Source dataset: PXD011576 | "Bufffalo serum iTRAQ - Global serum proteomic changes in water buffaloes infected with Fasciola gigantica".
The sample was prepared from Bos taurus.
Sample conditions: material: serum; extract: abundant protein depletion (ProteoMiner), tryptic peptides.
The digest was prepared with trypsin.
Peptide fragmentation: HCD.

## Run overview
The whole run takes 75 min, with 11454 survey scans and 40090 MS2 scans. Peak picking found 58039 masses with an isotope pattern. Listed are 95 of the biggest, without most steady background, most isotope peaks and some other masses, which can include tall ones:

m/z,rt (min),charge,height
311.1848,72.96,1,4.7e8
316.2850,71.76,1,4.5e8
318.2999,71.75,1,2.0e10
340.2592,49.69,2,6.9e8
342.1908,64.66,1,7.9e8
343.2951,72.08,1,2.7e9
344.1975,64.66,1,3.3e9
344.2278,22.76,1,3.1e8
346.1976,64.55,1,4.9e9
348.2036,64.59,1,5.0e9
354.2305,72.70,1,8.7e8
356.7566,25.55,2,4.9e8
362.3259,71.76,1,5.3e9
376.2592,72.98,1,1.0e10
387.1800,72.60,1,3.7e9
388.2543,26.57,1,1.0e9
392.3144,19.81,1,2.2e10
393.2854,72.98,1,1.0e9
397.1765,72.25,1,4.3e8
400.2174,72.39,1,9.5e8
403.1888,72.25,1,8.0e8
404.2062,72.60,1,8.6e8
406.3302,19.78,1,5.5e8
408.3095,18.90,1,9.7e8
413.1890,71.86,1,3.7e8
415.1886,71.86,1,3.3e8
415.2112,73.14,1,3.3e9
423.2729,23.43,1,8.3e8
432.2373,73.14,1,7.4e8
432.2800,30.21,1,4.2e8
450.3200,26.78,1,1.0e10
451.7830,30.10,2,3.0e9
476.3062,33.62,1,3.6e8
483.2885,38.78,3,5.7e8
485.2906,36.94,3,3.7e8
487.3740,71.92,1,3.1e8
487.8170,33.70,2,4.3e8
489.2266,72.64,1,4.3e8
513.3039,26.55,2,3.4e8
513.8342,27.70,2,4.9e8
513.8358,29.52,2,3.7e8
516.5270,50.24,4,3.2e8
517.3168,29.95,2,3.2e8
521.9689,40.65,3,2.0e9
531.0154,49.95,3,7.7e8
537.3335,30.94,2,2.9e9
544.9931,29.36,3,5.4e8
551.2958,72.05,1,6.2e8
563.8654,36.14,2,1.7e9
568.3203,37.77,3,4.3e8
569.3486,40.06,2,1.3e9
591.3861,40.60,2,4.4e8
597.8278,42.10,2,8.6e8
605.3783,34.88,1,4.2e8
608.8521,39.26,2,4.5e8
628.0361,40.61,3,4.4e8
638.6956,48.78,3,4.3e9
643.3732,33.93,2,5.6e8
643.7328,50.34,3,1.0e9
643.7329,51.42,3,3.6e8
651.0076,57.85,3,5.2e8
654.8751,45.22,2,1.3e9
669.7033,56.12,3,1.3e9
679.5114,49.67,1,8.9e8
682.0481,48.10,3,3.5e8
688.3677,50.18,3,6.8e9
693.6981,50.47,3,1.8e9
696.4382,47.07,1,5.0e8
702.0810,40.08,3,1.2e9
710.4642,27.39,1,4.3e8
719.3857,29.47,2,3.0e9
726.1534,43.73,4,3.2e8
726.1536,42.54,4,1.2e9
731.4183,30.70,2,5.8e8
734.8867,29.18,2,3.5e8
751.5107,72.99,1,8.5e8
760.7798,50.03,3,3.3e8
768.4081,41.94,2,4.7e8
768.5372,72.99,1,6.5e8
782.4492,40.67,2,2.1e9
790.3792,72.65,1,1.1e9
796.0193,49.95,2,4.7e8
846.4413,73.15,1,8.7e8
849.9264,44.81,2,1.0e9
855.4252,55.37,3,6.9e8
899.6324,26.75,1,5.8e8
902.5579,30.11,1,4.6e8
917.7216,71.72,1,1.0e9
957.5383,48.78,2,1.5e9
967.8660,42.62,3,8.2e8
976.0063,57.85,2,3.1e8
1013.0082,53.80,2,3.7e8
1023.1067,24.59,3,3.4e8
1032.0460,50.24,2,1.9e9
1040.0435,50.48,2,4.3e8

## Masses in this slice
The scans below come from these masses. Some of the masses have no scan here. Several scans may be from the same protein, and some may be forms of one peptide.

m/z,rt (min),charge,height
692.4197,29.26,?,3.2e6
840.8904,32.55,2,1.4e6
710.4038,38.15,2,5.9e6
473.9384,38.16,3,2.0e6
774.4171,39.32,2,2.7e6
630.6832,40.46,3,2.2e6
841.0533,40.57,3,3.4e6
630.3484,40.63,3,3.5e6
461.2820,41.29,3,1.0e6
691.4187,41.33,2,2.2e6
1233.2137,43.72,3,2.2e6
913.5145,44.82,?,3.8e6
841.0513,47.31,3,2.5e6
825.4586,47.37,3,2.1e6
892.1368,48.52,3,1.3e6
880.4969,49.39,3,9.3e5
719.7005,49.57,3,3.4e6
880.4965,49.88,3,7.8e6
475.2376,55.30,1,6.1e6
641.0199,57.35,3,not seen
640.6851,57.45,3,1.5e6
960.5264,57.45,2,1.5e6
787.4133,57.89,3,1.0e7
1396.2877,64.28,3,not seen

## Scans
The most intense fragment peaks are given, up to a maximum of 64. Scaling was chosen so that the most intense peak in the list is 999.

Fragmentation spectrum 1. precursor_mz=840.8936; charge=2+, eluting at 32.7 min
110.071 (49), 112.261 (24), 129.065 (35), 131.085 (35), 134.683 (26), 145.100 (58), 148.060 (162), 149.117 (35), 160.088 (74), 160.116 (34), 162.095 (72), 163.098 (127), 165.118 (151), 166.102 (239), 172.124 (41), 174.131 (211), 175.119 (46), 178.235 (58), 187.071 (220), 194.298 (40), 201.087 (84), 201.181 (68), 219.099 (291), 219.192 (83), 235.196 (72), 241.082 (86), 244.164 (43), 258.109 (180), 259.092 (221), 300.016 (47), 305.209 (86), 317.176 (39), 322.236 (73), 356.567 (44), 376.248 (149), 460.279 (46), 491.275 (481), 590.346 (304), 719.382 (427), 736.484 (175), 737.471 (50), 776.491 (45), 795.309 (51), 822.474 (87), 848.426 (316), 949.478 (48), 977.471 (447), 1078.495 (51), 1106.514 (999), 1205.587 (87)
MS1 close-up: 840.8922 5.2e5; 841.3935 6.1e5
Call: [iTRAQ8plex]-ADVEEEEIGGEAE
Est. probability: 99%
From: Tubulin beta chain (TUBB1, A0A3Q1M442, Bos taurus)
Peaks accounted for: 148.060 is y1+, 219.099 is y2+, 376.248 is b1+, 491.275 is b2+, 590.346 is b3+, 719.382 is b4+, 848.426 is b5+, 977.471 is b6+, 1106.514 is b7+, 201.087 is y2-H2O+, 949.478 is a6+, 187.071 is internal GE, 241.082 is internal EE-H2O, 258.109 is internal GEA, 259.092 is internal EE

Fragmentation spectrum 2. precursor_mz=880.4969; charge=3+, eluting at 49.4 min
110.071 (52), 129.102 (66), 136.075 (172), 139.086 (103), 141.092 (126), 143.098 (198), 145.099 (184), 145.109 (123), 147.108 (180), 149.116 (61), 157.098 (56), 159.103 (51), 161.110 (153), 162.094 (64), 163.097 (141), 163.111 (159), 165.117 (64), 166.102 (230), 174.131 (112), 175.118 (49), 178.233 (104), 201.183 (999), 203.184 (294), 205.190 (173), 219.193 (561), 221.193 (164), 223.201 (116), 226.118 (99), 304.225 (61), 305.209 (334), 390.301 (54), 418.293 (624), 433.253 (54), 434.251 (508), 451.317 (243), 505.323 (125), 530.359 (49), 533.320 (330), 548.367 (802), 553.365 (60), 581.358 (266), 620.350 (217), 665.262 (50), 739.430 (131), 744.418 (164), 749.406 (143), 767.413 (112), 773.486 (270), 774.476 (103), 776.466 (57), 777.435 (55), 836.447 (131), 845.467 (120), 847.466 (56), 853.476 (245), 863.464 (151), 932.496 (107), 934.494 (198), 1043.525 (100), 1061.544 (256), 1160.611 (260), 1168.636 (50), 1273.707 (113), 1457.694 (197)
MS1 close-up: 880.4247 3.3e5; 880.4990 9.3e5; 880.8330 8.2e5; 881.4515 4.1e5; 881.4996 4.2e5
Call: [+304.2054]-LYYTSEVIK[+304.2054]C[+58.0055]PQPK[+304.2054]
Est. probability: 90%
From: Complement C1r subcomponent (C1R, A0A3Q1MGP1, Bos taurus)
Peaks accounted for: 451.317 is y1+, 548.367 is y2+, 773.486 is y4+, 934.494 is y5+, 418.293 is b1+, 581.358 is b2+, 744.418 is b3+, 845.467 is b4+, 932.496 is b5+, 1061.544 is b6+, 1160.611 is b7+, 1273.707 is b8+, 530.359 is y2-H2O+, 1043.525 is b6-H2O+, 390.301 is a1+, 553.365 is a2+, 136.075 is immonium Y, 305.209 is intact tag

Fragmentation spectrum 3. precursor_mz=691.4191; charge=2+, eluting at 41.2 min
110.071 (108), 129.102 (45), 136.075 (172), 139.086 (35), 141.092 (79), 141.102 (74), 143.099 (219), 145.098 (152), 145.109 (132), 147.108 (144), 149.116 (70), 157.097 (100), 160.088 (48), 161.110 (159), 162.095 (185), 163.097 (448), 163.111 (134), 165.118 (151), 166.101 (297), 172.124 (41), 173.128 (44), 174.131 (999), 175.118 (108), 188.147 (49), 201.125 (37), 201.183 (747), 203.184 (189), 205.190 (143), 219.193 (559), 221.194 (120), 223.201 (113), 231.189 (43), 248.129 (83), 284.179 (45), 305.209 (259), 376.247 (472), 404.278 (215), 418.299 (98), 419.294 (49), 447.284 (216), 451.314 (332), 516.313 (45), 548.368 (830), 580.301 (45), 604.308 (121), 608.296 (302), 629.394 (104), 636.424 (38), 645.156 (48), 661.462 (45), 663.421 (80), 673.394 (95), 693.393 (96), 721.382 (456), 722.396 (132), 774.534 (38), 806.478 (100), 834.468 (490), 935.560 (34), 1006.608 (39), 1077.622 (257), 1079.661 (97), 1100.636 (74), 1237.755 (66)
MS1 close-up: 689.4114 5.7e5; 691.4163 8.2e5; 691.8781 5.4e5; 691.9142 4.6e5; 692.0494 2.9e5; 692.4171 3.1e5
Call: [+304.2054]-AAC[+58.0055]LLPK[+304.2054]
Est. probability: 90%
From: Albumin (ALB, P02768, Homo sapiens), a common contaminant
Peaks accounted for: 451.314 is y1+, 548.368 is y2+, 661.462 is y3+, 774.534 is y4+, 935.560 is y5+, 376.247 is b1+, 447.284 is b2+, 608.296 is b3+, 721.382 is b4+, 834.468 is b5+, 419.294 is a2+, 580.301 is a3+, 305.209 is intact tag

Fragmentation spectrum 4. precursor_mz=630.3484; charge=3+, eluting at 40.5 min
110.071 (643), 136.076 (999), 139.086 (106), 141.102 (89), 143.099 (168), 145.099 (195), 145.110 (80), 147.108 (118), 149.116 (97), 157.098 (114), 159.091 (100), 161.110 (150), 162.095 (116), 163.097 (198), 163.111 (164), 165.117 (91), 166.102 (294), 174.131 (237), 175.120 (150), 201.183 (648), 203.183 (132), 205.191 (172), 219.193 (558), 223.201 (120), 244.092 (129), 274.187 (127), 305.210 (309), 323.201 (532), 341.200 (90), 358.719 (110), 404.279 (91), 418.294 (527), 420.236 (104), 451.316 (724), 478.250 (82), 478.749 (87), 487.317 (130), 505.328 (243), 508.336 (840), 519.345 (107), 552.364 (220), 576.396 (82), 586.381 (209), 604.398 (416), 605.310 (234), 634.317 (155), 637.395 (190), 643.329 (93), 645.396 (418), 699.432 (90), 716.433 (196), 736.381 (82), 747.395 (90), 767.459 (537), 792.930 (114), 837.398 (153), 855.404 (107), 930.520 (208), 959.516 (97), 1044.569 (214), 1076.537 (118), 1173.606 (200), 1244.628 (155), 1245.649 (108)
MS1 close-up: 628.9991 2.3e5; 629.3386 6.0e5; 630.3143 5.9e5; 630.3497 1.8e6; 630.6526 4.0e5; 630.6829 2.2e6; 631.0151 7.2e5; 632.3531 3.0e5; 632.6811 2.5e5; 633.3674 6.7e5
Call: [iTRAQ8plex]-ISVYYNEAHGK[iTRAQ8plex]
Est. probability: 99%
From: Tubulin beta chain (TUBB1, A0A3Q1M442, Bos taurus)
Peaks accounted for: 451.316 is y1+, 508.336 is y2+, 645.396 is y3+, 323.201 is y3++, 716.433 is y4+, 358.719 is y4++, 959.516 is y6+, 643.329 is y8++, 736.381 is y10++, 418.294 is b1+, 505.328 is b2+, 604.398 is b3+, 767.459 is b4+, 930.520 is b5+, 1044.569 is b6+, 1173.606 is b7+, 1244.628 is b8+, 634.317 is y8-H2O++, 487.317 is b2-H2O+, 586.381 is b3-H2O+, 576.396 is a3+, 244.092 is internal NE, 110.071 is immonium H, 136.076 is immonium Y, 305.210 is intact tag

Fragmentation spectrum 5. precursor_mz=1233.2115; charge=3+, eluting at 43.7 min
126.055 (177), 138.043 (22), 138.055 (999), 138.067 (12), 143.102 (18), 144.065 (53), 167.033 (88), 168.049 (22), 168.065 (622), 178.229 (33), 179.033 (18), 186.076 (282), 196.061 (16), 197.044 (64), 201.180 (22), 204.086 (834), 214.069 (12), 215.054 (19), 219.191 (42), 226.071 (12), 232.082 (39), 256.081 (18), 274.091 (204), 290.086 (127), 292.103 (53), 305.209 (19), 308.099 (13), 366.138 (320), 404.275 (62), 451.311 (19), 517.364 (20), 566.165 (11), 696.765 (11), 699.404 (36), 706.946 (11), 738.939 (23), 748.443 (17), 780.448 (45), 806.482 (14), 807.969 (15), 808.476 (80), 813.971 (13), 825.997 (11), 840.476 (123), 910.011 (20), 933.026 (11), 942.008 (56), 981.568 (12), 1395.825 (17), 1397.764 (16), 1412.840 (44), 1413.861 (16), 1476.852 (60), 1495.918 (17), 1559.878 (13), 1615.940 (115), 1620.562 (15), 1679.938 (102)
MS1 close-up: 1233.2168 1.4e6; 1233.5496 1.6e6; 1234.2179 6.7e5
Call: not identified

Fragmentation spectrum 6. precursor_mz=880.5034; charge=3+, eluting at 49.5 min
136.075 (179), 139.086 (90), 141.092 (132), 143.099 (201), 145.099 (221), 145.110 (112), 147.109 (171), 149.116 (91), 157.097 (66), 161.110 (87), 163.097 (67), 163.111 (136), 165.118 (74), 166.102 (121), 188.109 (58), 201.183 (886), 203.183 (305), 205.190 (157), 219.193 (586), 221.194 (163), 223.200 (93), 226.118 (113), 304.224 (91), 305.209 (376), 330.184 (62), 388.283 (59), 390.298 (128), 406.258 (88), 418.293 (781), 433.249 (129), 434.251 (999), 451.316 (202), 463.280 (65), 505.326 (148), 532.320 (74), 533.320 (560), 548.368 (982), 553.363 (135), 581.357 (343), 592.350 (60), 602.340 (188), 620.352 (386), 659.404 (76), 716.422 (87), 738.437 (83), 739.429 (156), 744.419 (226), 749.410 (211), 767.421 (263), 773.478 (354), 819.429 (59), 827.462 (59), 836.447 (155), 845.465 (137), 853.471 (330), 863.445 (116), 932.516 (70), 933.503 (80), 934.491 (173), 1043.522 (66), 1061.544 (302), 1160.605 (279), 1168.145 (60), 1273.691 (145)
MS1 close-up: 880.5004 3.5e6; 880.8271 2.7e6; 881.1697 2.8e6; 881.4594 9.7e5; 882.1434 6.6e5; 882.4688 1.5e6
The same precursor as scan 2 and at about the same time. Recurring here: scan 2's b4+, b6+, b7+, b8+, y1+, y2+, y4+ and y5+.
Call: [+304.2054]-LYYTSEVIK[+304.2054]C[+58.0055]PQPK[+304.2054]
Est. probability: 90%
From: Complement C1r subcomponent (C1R, A0A3Q1MGP1, Bos taurus)
Peaks accounted for: 451.316 is y1+, 548.368 is y2+, 773.478 is y4+, 934.491 is y5+, 418.293 is b1+, 581.357 is b2+, 744.419 is b3+, 845.465 is b4+, 1061.544 is b6+, 1160.605 is b7+, 1273.691 is b8+, 659.404 is y3-NH3+, 827.462 is b4-H2O+, 1043.522 is b6-H2O+, 390.298 is a1+, 553.363 is a2+, 716.422 is a3+, 819.429 is internal K[+304.2054]C[+58.0055]PQ, 136.075 is immonium Y, 305.209 is intact tag

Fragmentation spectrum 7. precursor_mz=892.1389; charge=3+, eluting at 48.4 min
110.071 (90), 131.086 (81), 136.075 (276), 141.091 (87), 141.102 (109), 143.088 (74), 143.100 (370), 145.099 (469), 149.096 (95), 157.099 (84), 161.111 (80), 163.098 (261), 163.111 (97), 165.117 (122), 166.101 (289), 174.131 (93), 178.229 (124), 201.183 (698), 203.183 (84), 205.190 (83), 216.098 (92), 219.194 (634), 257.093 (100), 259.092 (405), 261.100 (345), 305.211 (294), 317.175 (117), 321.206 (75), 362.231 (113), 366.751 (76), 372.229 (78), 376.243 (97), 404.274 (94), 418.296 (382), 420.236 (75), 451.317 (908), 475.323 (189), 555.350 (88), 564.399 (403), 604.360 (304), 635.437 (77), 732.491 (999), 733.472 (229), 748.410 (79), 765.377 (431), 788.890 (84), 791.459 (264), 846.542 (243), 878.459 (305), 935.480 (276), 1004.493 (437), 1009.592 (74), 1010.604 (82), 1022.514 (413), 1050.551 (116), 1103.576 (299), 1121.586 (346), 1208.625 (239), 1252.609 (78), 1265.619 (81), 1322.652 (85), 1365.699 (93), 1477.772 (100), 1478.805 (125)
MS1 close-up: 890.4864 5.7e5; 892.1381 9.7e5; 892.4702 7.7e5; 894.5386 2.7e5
Call: [+304.2054]-EC[+58.0055]LGGISRDGDISYNPALK[+304.2054]
Est. probability: 85%
From: Ig heavy chain variable region (A0A6B9SE14, Bos taurus)
Peaks accounted for: 451.317 is y1+, 564.399 is y2+, 635.437 is y3+, 732.491 is y4+, 366.751 is y4++, 846.542 is y5+, 1009.592 is y6+, 765.377 is b4+, 935.480 is b6+, 1022.514 is b7+, 1004.493 is b7-H2O+, 136.075 is immonium Y, 305.211 is intact tag, 1010.604 is y6+ M+1

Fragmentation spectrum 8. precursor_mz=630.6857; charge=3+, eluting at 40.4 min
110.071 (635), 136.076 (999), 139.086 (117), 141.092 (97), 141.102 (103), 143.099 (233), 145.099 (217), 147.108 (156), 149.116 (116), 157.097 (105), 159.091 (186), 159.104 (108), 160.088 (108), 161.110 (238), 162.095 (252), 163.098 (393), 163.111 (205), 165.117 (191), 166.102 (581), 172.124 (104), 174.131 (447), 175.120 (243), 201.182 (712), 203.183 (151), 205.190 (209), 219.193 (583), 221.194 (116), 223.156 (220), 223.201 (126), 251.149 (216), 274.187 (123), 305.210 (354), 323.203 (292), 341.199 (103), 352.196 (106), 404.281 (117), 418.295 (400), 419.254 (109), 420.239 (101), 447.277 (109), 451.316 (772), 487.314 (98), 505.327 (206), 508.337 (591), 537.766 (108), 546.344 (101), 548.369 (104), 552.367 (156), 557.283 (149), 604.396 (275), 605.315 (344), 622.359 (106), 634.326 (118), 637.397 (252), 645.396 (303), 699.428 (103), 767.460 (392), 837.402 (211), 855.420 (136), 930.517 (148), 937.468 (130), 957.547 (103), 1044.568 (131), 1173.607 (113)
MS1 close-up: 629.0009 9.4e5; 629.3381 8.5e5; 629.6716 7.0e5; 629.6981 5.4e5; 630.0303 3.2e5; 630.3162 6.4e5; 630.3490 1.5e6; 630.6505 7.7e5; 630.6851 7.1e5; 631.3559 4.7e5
Call: [iTRAQ8plex]-ISVYYNEAHGK[iTRAQ8plex] via the M+1 peak
Est. probability: 99%
From: Tubulin beta chain (TUBB1, A0A3Q1M442, Bos taurus)
Peaks accounted for: 451.316 is y1+, 508.337 is y2+, 645.396 is y3+, 323.203 is y3++, 418.295 is b1+, 505.327 is b2+, 604.396 is b3+, 767.460 is b4+, 930.517 is b5+, 1044.568 is b6+, 1173.607 is b7+, 634.326 is y8-H2O++, 487.314 is b2-H2O+, 110.071 is immonium H, 136.076 is immonium Y, 305.210 is intact tag

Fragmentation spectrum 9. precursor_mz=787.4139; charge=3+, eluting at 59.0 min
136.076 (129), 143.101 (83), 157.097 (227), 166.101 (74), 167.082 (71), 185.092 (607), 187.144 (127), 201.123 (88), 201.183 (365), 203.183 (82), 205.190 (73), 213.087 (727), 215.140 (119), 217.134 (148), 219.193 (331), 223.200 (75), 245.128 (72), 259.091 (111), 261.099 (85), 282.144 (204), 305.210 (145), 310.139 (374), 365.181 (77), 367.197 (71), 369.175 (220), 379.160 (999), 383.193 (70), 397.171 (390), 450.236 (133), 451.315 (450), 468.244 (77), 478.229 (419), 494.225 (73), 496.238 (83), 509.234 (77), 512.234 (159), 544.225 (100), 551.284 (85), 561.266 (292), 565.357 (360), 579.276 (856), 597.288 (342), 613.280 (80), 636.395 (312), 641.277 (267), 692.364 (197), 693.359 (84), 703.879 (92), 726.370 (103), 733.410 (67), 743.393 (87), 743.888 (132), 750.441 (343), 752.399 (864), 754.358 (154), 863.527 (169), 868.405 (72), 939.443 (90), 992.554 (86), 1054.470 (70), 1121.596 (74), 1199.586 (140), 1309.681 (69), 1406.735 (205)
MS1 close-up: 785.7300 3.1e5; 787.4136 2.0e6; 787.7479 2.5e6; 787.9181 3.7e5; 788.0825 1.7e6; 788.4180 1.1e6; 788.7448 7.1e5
Call: none found

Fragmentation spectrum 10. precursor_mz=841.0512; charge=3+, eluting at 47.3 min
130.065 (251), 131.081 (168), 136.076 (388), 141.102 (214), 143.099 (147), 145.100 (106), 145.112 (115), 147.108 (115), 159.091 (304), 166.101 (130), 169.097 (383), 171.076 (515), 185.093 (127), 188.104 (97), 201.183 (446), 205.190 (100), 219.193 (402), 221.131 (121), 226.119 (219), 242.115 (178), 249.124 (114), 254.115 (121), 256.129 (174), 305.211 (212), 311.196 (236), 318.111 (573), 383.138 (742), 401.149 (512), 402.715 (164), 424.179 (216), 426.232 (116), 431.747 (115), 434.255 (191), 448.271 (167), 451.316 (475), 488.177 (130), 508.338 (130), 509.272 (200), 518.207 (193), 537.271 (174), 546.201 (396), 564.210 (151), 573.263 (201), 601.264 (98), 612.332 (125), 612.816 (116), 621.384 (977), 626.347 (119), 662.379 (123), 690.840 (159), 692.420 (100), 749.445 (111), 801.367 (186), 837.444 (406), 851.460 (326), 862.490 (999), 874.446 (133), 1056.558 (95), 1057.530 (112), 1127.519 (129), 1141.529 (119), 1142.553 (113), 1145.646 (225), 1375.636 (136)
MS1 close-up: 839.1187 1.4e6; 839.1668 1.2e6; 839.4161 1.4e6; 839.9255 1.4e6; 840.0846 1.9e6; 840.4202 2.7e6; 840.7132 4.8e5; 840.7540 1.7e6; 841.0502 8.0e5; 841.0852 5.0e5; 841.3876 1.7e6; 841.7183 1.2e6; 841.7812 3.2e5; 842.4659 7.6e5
Call: [+304.2054]-NRNDVFSENM[+15.9949]FC[+58.0055]AGNPATR
Est. probability: 60%
From: Complement C1r subcomponent (C1R, A0A3Q1MGP1, Bos taurus), if the peptide is right
Peaks accounted for: 402.715 is b4++, 690.840 is b9++, 305.211 is intact tag

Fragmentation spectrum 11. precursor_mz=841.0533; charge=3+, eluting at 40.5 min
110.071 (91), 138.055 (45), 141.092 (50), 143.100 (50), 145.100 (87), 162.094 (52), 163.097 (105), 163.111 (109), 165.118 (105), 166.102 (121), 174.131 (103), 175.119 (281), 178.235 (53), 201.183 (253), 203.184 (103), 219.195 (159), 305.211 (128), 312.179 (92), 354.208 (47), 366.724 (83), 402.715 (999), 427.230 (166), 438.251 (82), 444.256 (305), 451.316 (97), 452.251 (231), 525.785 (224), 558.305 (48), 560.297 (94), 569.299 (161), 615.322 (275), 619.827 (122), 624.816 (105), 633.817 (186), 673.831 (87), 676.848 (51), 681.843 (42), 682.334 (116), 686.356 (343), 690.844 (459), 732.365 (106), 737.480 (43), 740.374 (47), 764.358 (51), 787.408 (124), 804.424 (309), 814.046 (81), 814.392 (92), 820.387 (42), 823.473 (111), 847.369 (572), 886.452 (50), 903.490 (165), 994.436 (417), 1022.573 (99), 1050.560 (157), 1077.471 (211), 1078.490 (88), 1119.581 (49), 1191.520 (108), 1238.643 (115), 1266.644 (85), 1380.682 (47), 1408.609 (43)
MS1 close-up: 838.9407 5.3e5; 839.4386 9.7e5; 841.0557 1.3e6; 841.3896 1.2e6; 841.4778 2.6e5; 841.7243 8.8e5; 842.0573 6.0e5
Call: [+304.2054]-NRNDVFSENM[+15.9949]FC[+58.0055]AGNPATR
Est. probability: 90%
From: Complement C1r subcomponent (C1R, A0A3Q1MGP1, Bos taurus)
Peaks accounted for: 175.119 is y1+, 444.256 is y4+, 558.305 is y5+, 615.322 is y6+, 686.356 is y7+, 847.369 is y8+, 994.436 is y9+, 804.424 is b4+, 402.715 is b4++, 903.490 is b5+, 452.251 is b5++, 1050.560 is b6+, 525.785 is b6++, 569.299 is b7++, 1266.644 is b8+, 633.817 is b8++, 1380.682 is b9+, 690.844 is b9++, 764.358 is b10++, 427.230 is y4-NH3+, 1077.471 is y10-CH4SO+, 1191.520 is y11-CH4SO+, 787.408 is b4-NH3+, 1119.581 is b7-H2O+, 560.297 is b7-H2O++, 624.816 is b8-H2O++, 681.843 is b9-H2O++, 682.334 is b9-NH3++, 1022.573 is a6+, 1238.643 is a8+, 305.211 is intact tag

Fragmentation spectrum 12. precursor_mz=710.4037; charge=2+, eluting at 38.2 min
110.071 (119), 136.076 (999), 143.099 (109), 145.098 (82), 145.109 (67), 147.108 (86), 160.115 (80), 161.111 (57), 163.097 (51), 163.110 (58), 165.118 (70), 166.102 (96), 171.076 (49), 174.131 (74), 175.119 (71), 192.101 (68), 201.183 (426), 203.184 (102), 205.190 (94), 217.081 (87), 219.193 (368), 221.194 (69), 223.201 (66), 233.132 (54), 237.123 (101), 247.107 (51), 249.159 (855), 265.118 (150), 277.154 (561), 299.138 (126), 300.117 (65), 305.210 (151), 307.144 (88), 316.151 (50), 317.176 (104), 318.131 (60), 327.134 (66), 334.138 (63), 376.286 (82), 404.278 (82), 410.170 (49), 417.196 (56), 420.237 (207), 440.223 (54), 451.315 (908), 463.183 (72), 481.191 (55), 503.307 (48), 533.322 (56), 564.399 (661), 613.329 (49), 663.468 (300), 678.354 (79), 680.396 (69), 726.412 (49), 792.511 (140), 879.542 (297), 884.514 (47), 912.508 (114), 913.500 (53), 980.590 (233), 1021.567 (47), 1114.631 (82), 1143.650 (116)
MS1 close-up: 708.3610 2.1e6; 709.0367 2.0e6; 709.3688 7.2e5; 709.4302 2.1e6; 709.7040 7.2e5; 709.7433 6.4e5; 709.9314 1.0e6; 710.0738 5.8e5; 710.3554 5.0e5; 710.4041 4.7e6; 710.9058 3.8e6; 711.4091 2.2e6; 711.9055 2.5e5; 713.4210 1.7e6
Call: LYYTSEVIK[iTRAQ8plex]
Est. probability: 99%
From: Complement C1r subcomponent (C1R, A0A3Q1MGP1, Bos taurus)
Peaks accounted for: 451.315 is y1+, 564.399 is y2+, 663.468 is y3+, 792.511 is y4+, 879.542 is y5+, 980.590 is y6+, 1143.650 is y7+, 277.154 is b2+, 249.159 is a2+, 217.081 is internal SE, 237.123 is internal YT-CO, 247.107 is internal YT-H2O, 265.118 is internal YT, 299.138 is internal YY-CO, 300.117 is internal TSE-H2O, 316.151 is internal SEV, 318.131 is internal TSE, 327.134 is internal YY, 417.196 is internal TSEV, 481.191 is internal YTSE, 136.076 is immonium Y, 305.210 is intact tag

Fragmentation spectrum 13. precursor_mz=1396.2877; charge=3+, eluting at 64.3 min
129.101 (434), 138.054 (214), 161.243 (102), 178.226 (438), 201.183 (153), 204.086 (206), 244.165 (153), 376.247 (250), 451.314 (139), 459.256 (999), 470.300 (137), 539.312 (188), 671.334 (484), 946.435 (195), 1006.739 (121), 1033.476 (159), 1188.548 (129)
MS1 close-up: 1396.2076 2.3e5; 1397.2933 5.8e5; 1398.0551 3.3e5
Call: no reliable match

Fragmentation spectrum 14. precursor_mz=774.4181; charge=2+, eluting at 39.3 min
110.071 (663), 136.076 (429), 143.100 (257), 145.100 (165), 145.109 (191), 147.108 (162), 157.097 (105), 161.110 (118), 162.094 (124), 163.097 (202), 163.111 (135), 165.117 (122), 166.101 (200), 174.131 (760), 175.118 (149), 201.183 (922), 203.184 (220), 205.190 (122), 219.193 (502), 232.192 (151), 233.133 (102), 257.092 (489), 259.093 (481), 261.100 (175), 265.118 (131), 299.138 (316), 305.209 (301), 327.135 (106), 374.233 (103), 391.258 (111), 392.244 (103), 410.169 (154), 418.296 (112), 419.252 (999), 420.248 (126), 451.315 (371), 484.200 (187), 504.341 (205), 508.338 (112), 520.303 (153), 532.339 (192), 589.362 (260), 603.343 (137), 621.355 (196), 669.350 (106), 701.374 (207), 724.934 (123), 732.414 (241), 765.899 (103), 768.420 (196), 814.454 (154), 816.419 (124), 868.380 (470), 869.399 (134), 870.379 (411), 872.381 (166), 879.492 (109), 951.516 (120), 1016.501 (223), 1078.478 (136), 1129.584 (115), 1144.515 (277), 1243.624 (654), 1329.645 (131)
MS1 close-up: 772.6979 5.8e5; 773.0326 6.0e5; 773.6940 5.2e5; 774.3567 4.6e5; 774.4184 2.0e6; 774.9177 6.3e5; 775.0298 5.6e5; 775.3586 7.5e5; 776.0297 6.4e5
Call: [+304.2054]-NIGE[+14.0157]FC[+58.0055]GK[+304.2054]
Est. probability: 40%
From: Complement C1r subcomponent (C1R, A0A3Q1MGP1, Bos taurus), if the peptide is right
Peaks accounted for: 451.315 is y1+, 508.338 is y2+, 669.350 is y3+, 816.419 is y4+, 1016.501 is y6+, 1129.584 is y7+, 419.252 is b1+, 532.339 is b2+, 589.362 is b3+, 732.414 is b4+, 879.492 is b5+, 391.258 is a1+, 504.341 is a2+, 765.899 is precursor-NH3++, 305.209 is intact tag

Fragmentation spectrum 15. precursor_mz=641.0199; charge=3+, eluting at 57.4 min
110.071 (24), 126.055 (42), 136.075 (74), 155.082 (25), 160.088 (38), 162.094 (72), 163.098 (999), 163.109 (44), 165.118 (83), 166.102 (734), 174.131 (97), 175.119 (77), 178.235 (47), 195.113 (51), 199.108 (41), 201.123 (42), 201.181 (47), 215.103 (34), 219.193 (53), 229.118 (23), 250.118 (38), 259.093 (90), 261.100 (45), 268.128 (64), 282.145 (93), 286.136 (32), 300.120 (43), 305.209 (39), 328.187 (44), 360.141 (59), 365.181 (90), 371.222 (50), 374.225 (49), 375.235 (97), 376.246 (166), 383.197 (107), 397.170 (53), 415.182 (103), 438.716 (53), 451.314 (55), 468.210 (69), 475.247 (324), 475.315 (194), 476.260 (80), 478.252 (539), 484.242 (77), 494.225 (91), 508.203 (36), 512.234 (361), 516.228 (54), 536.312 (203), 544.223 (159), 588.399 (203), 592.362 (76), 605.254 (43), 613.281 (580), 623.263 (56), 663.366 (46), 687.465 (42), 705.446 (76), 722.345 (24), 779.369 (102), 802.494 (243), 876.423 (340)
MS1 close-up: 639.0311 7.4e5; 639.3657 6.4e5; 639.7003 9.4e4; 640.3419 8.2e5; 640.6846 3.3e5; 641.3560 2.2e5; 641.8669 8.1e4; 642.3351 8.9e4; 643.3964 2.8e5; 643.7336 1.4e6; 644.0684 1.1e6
Call: [iTRAQ8plex]-AVLVDLEPGTMDSIR via the M+1 peak
Est. probability: 99%
From: Tubulin beta chain (TUBB1, A0A3Q1M442, Bos taurus)
Peaks accounted for: 175.119 is y1+, 375.235 is y3+, 722.345 is y6+, 779.369 is y7+, 876.423 is y8+, 438.716 is y8++, 376.246 is b1+, 475.315 is b2+, 588.399 is b3+, 687.465 is b4+, 802.494 is b5+, 494.225 is y9-H2O++, 328.187 is internal LVD, 305.209 is intact tag

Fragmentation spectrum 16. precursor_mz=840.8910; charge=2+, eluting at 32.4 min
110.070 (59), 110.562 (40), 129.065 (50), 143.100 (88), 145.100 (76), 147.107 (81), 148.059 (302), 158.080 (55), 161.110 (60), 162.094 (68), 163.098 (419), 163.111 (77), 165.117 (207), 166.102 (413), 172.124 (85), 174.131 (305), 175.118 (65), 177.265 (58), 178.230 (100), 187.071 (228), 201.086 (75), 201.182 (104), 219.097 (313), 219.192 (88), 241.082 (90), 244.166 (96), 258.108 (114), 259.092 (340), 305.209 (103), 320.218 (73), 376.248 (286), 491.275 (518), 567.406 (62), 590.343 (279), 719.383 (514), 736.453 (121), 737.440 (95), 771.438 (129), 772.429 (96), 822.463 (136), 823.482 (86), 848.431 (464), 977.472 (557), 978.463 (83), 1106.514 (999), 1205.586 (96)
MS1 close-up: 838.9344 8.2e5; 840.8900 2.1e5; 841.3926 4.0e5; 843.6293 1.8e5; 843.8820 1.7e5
The same precursor as scan 1 and at about the same time. Shared peaks include that scan's b2+, b3+, b4+, b5+, b6+, b7+, y1+ and y2+.
Call: [iTRAQ8plex]-ADVEEEEIGGEAE
Est. probability: 99%
From: Tubulin beta chain (TUBB1, A0A3Q1M442, Bos taurus)
Peaks accounted for: 148.059 is y1+, 219.097 is y2+, 376.248 is b1+, 491.275 is b2+, 590.343 is b3+, 719.383 is b4+, 848.431 is b5+, 977.472 is b6+, 1106.514 is b7+, 201.086 is y2-H2O+, 187.071 is internal GE, 241.082 is internal EE-H2O, 258.108 is internal GEA, 259.092 is internal EE, 305.209 is intact tag

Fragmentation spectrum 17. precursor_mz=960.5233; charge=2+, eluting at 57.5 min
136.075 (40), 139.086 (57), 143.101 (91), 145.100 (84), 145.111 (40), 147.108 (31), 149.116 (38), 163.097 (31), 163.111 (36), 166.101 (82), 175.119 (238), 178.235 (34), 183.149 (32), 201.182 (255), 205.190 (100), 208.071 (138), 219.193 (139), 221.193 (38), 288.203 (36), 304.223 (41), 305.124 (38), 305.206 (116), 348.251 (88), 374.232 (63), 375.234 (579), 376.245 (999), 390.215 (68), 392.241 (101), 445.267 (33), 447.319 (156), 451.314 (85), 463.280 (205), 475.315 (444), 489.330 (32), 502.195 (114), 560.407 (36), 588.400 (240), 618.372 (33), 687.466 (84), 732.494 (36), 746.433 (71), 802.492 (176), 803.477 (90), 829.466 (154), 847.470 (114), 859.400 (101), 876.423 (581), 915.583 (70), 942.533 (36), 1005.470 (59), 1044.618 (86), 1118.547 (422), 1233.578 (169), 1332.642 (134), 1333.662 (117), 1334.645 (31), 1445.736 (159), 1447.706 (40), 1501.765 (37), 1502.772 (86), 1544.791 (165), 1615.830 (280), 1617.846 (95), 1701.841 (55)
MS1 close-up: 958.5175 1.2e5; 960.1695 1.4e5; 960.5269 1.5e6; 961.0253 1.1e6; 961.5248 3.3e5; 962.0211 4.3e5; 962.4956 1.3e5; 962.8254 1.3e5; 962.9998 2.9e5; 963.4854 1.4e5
Call: [iTRAQ8plex]-AVLVDLEPGTMDSIR
Est. probability: 99%
From: Tubulin beta chain (TUBB1, A0A3Q1M442, Bos taurus)
Peaks accounted for: 175.119 is y1+, 288.203 is y2+, 375.234 is y3+, 876.423 is y8+, 1005.470 is y9+, 1118.547 is y10+, 1233.578 is y11+, 1332.642 is y12+, 1445.736 is y13+, 1544.791 is y14+, 376.245 is b1+, 475.315 is b2+, 588.400 is b3+, 687.466 is b4+, 802.492 is b5+, 915.583 is b6+, 1044.618 is b7+, 859.400 is y8-NH3+, 348.251 is a1+, 447.319 is a2+, 560.407 is a3+, 502.195 is internal PGTMD

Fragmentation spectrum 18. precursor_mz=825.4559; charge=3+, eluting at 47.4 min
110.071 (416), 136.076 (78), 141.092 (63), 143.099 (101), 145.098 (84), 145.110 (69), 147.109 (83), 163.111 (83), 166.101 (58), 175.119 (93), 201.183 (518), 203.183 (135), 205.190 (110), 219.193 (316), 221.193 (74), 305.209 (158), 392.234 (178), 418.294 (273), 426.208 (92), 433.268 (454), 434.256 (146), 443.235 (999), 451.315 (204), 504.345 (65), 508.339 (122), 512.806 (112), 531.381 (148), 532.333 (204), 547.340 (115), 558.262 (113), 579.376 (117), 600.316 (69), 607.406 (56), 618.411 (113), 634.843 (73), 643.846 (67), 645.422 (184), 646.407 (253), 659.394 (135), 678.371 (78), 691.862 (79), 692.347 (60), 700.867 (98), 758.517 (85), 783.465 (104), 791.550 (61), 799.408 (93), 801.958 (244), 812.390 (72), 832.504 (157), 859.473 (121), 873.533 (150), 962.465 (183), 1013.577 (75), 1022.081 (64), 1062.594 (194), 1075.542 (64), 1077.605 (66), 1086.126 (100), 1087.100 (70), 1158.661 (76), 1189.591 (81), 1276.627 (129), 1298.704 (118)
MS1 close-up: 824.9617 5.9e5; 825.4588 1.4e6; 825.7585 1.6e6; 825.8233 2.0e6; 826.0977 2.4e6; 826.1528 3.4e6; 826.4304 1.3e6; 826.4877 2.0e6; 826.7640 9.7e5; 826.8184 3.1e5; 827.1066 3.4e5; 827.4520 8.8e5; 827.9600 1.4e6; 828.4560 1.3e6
Call: [+304.2054]-EIVHIQIGQC[+58.0055]GNQIGAK[+304.2054]
Est. probability: 90%
From: Tubulin beta chain (TUBB1, A0A3Q1M442, Bos taurus)
Peaks accounted for: 451.315 is y1+, 579.376 is y3+, 434.256 is b1+, 547.340 is b2+, 646.407 is b3+, 783.465 is b4+, 392.234 is b4++, 512.806 is b6++, 504.345 is y2-H2O+, 618.411 is a3+, 110.071 is immonium H, 305.209 is intact tag

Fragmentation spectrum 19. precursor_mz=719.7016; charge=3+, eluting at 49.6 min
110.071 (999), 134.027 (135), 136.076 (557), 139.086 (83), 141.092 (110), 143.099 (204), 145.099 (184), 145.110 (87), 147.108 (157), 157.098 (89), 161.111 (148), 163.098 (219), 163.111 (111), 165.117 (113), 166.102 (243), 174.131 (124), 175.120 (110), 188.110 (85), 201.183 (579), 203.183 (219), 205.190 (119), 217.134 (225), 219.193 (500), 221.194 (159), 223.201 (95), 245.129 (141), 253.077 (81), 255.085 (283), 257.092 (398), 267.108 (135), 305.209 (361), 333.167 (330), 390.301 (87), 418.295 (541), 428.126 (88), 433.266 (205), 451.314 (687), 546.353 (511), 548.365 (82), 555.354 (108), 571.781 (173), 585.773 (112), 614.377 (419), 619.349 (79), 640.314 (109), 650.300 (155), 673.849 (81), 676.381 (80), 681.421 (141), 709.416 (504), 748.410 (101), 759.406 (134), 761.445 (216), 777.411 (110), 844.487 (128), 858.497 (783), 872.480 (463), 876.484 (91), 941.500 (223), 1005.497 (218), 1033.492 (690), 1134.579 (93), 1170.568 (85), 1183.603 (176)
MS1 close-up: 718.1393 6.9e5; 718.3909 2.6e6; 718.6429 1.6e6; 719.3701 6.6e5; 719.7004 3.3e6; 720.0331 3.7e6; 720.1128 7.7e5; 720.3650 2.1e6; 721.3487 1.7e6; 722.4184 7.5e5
Call: [+304.2054]-IQYYC[+58.0055]HEPFYK[+304.2054]
Est. probability: 90%
From: Complement C1r subcomponent (C1R, A0A3Q1MGP1, Bos taurus)
Peaks accounted for: 451.314 is y1+, 614.377 is y2+, 761.445 is y3+, 858.497 is y4+, 418.295 is b1+, 546.353 is b2+, 709.416 is b3+, 872.480 is b4+, 1033.492 is b5+, 585.773 is b6++, 650.300 is b7++, 390.301 is a1+, 681.421 is a3+, 844.487 is a4+, 1005.497 is a5+, 217.134 is internal PF-CO, 245.129 is internal PF, 267.108 is internal HE, 110.071 is immonium H, 136.076 is immonium Y, 305.209 is intact tag

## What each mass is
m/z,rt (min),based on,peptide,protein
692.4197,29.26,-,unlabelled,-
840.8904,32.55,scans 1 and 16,[iTRAQ8plex]-ADVEEEEIGGEAE,TUBB1
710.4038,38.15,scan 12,LYYTSEVIK[iTRAQ8plex],C1R
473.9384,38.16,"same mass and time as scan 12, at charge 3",LYYTSEVIK[iTRAQ8plex],C1R
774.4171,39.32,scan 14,[+304.2054]-NIGE[+14.0157]FC[+58.0055]GK[+304.2054] (only a guess),"C1R, if the peptide is right"
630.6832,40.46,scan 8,[iTRAQ8plex]-ISVYYNEAHGK[iTRAQ8plex] via the M+1 peak,TUBB1
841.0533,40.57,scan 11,[+304.2054]-NRNDVFSENM[+15.9949]FC[+58.0055]AGNPATR,C1R
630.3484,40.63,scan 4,[iTRAQ8plex]-ISVYYNEAHGK[iTRAQ8plex],TUBB1
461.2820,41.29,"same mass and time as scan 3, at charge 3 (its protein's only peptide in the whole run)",[+304.2054]-AAC[+58.0055]LLPK[+304.2054],"ALB of Homo sapiens, a contaminant (rests on one peptide)"
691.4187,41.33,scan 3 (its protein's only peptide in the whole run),[+304.2054]-AAC[+58.0055]LLPK[+304.2054],"ALB of Homo sapiens, a contaminant (rests on one peptide)"
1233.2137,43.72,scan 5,unlabelled,-
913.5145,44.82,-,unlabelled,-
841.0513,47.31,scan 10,[+304.2054]-NRNDVFSENM[+15.9949]FC[+58.0055]AGNPATR (uncertain),"C1R, if the peptide is right"
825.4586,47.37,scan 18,[+304.2054]-EIVHIQIGQC[+58.0055]GNQIGAK[+304.2054],TUBB1
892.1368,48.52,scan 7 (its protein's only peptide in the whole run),[+304.2054]-EC[+58.0055]LGGISRDGDISYNPALK[+304.2054],Ig heavy chain variable region (A0A6B9SE14) (rests on one peptide)
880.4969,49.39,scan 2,[+304.2054]-LYYTSEVIK[+304.2054]C[+58.0055]PQPK[+304.2054],C1R
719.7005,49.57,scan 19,[+304.2054]-IQYYC[+58.0055]HEPFYK[+304.2054],C1R
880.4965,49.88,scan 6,[+304.2054]-LYYTSEVIK[+304.2054]C[+58.0055]PQPK[+304.2054],C1R
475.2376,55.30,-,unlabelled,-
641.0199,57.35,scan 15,[iTRAQ8plex]-AVLVDLEPGTMDSIR via the M+1 peak,TUBB1
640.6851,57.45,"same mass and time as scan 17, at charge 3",[iTRAQ8plex]-AVLVDLEPGTMDSIR,TUBB1
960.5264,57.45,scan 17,[iTRAQ8plex]-AVLVDLEPGTMDSIR,TUBB1
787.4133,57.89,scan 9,unlabelled,-
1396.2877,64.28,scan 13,unlabelled,-

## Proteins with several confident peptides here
- Scans 1, 4, 8, 15, 16, 17 and 18: 4 peptides of Tubulin beta chain (TUBB1, A0A3Q1M442, Bos taurus). These scans cover residues 3-19, 47-57, 63-77 and 430-442 of its 450 residues.
- Scans 2, 6, 11, 12 and 19: 4 peptides of Complement C1r subcomponent (C1R, A0A3Q1MGP1, Bos taurus). These scans cover residues 314-327, 416-426 and 642-660 of its 719 residues. Scans 10 and 14 may belong here too.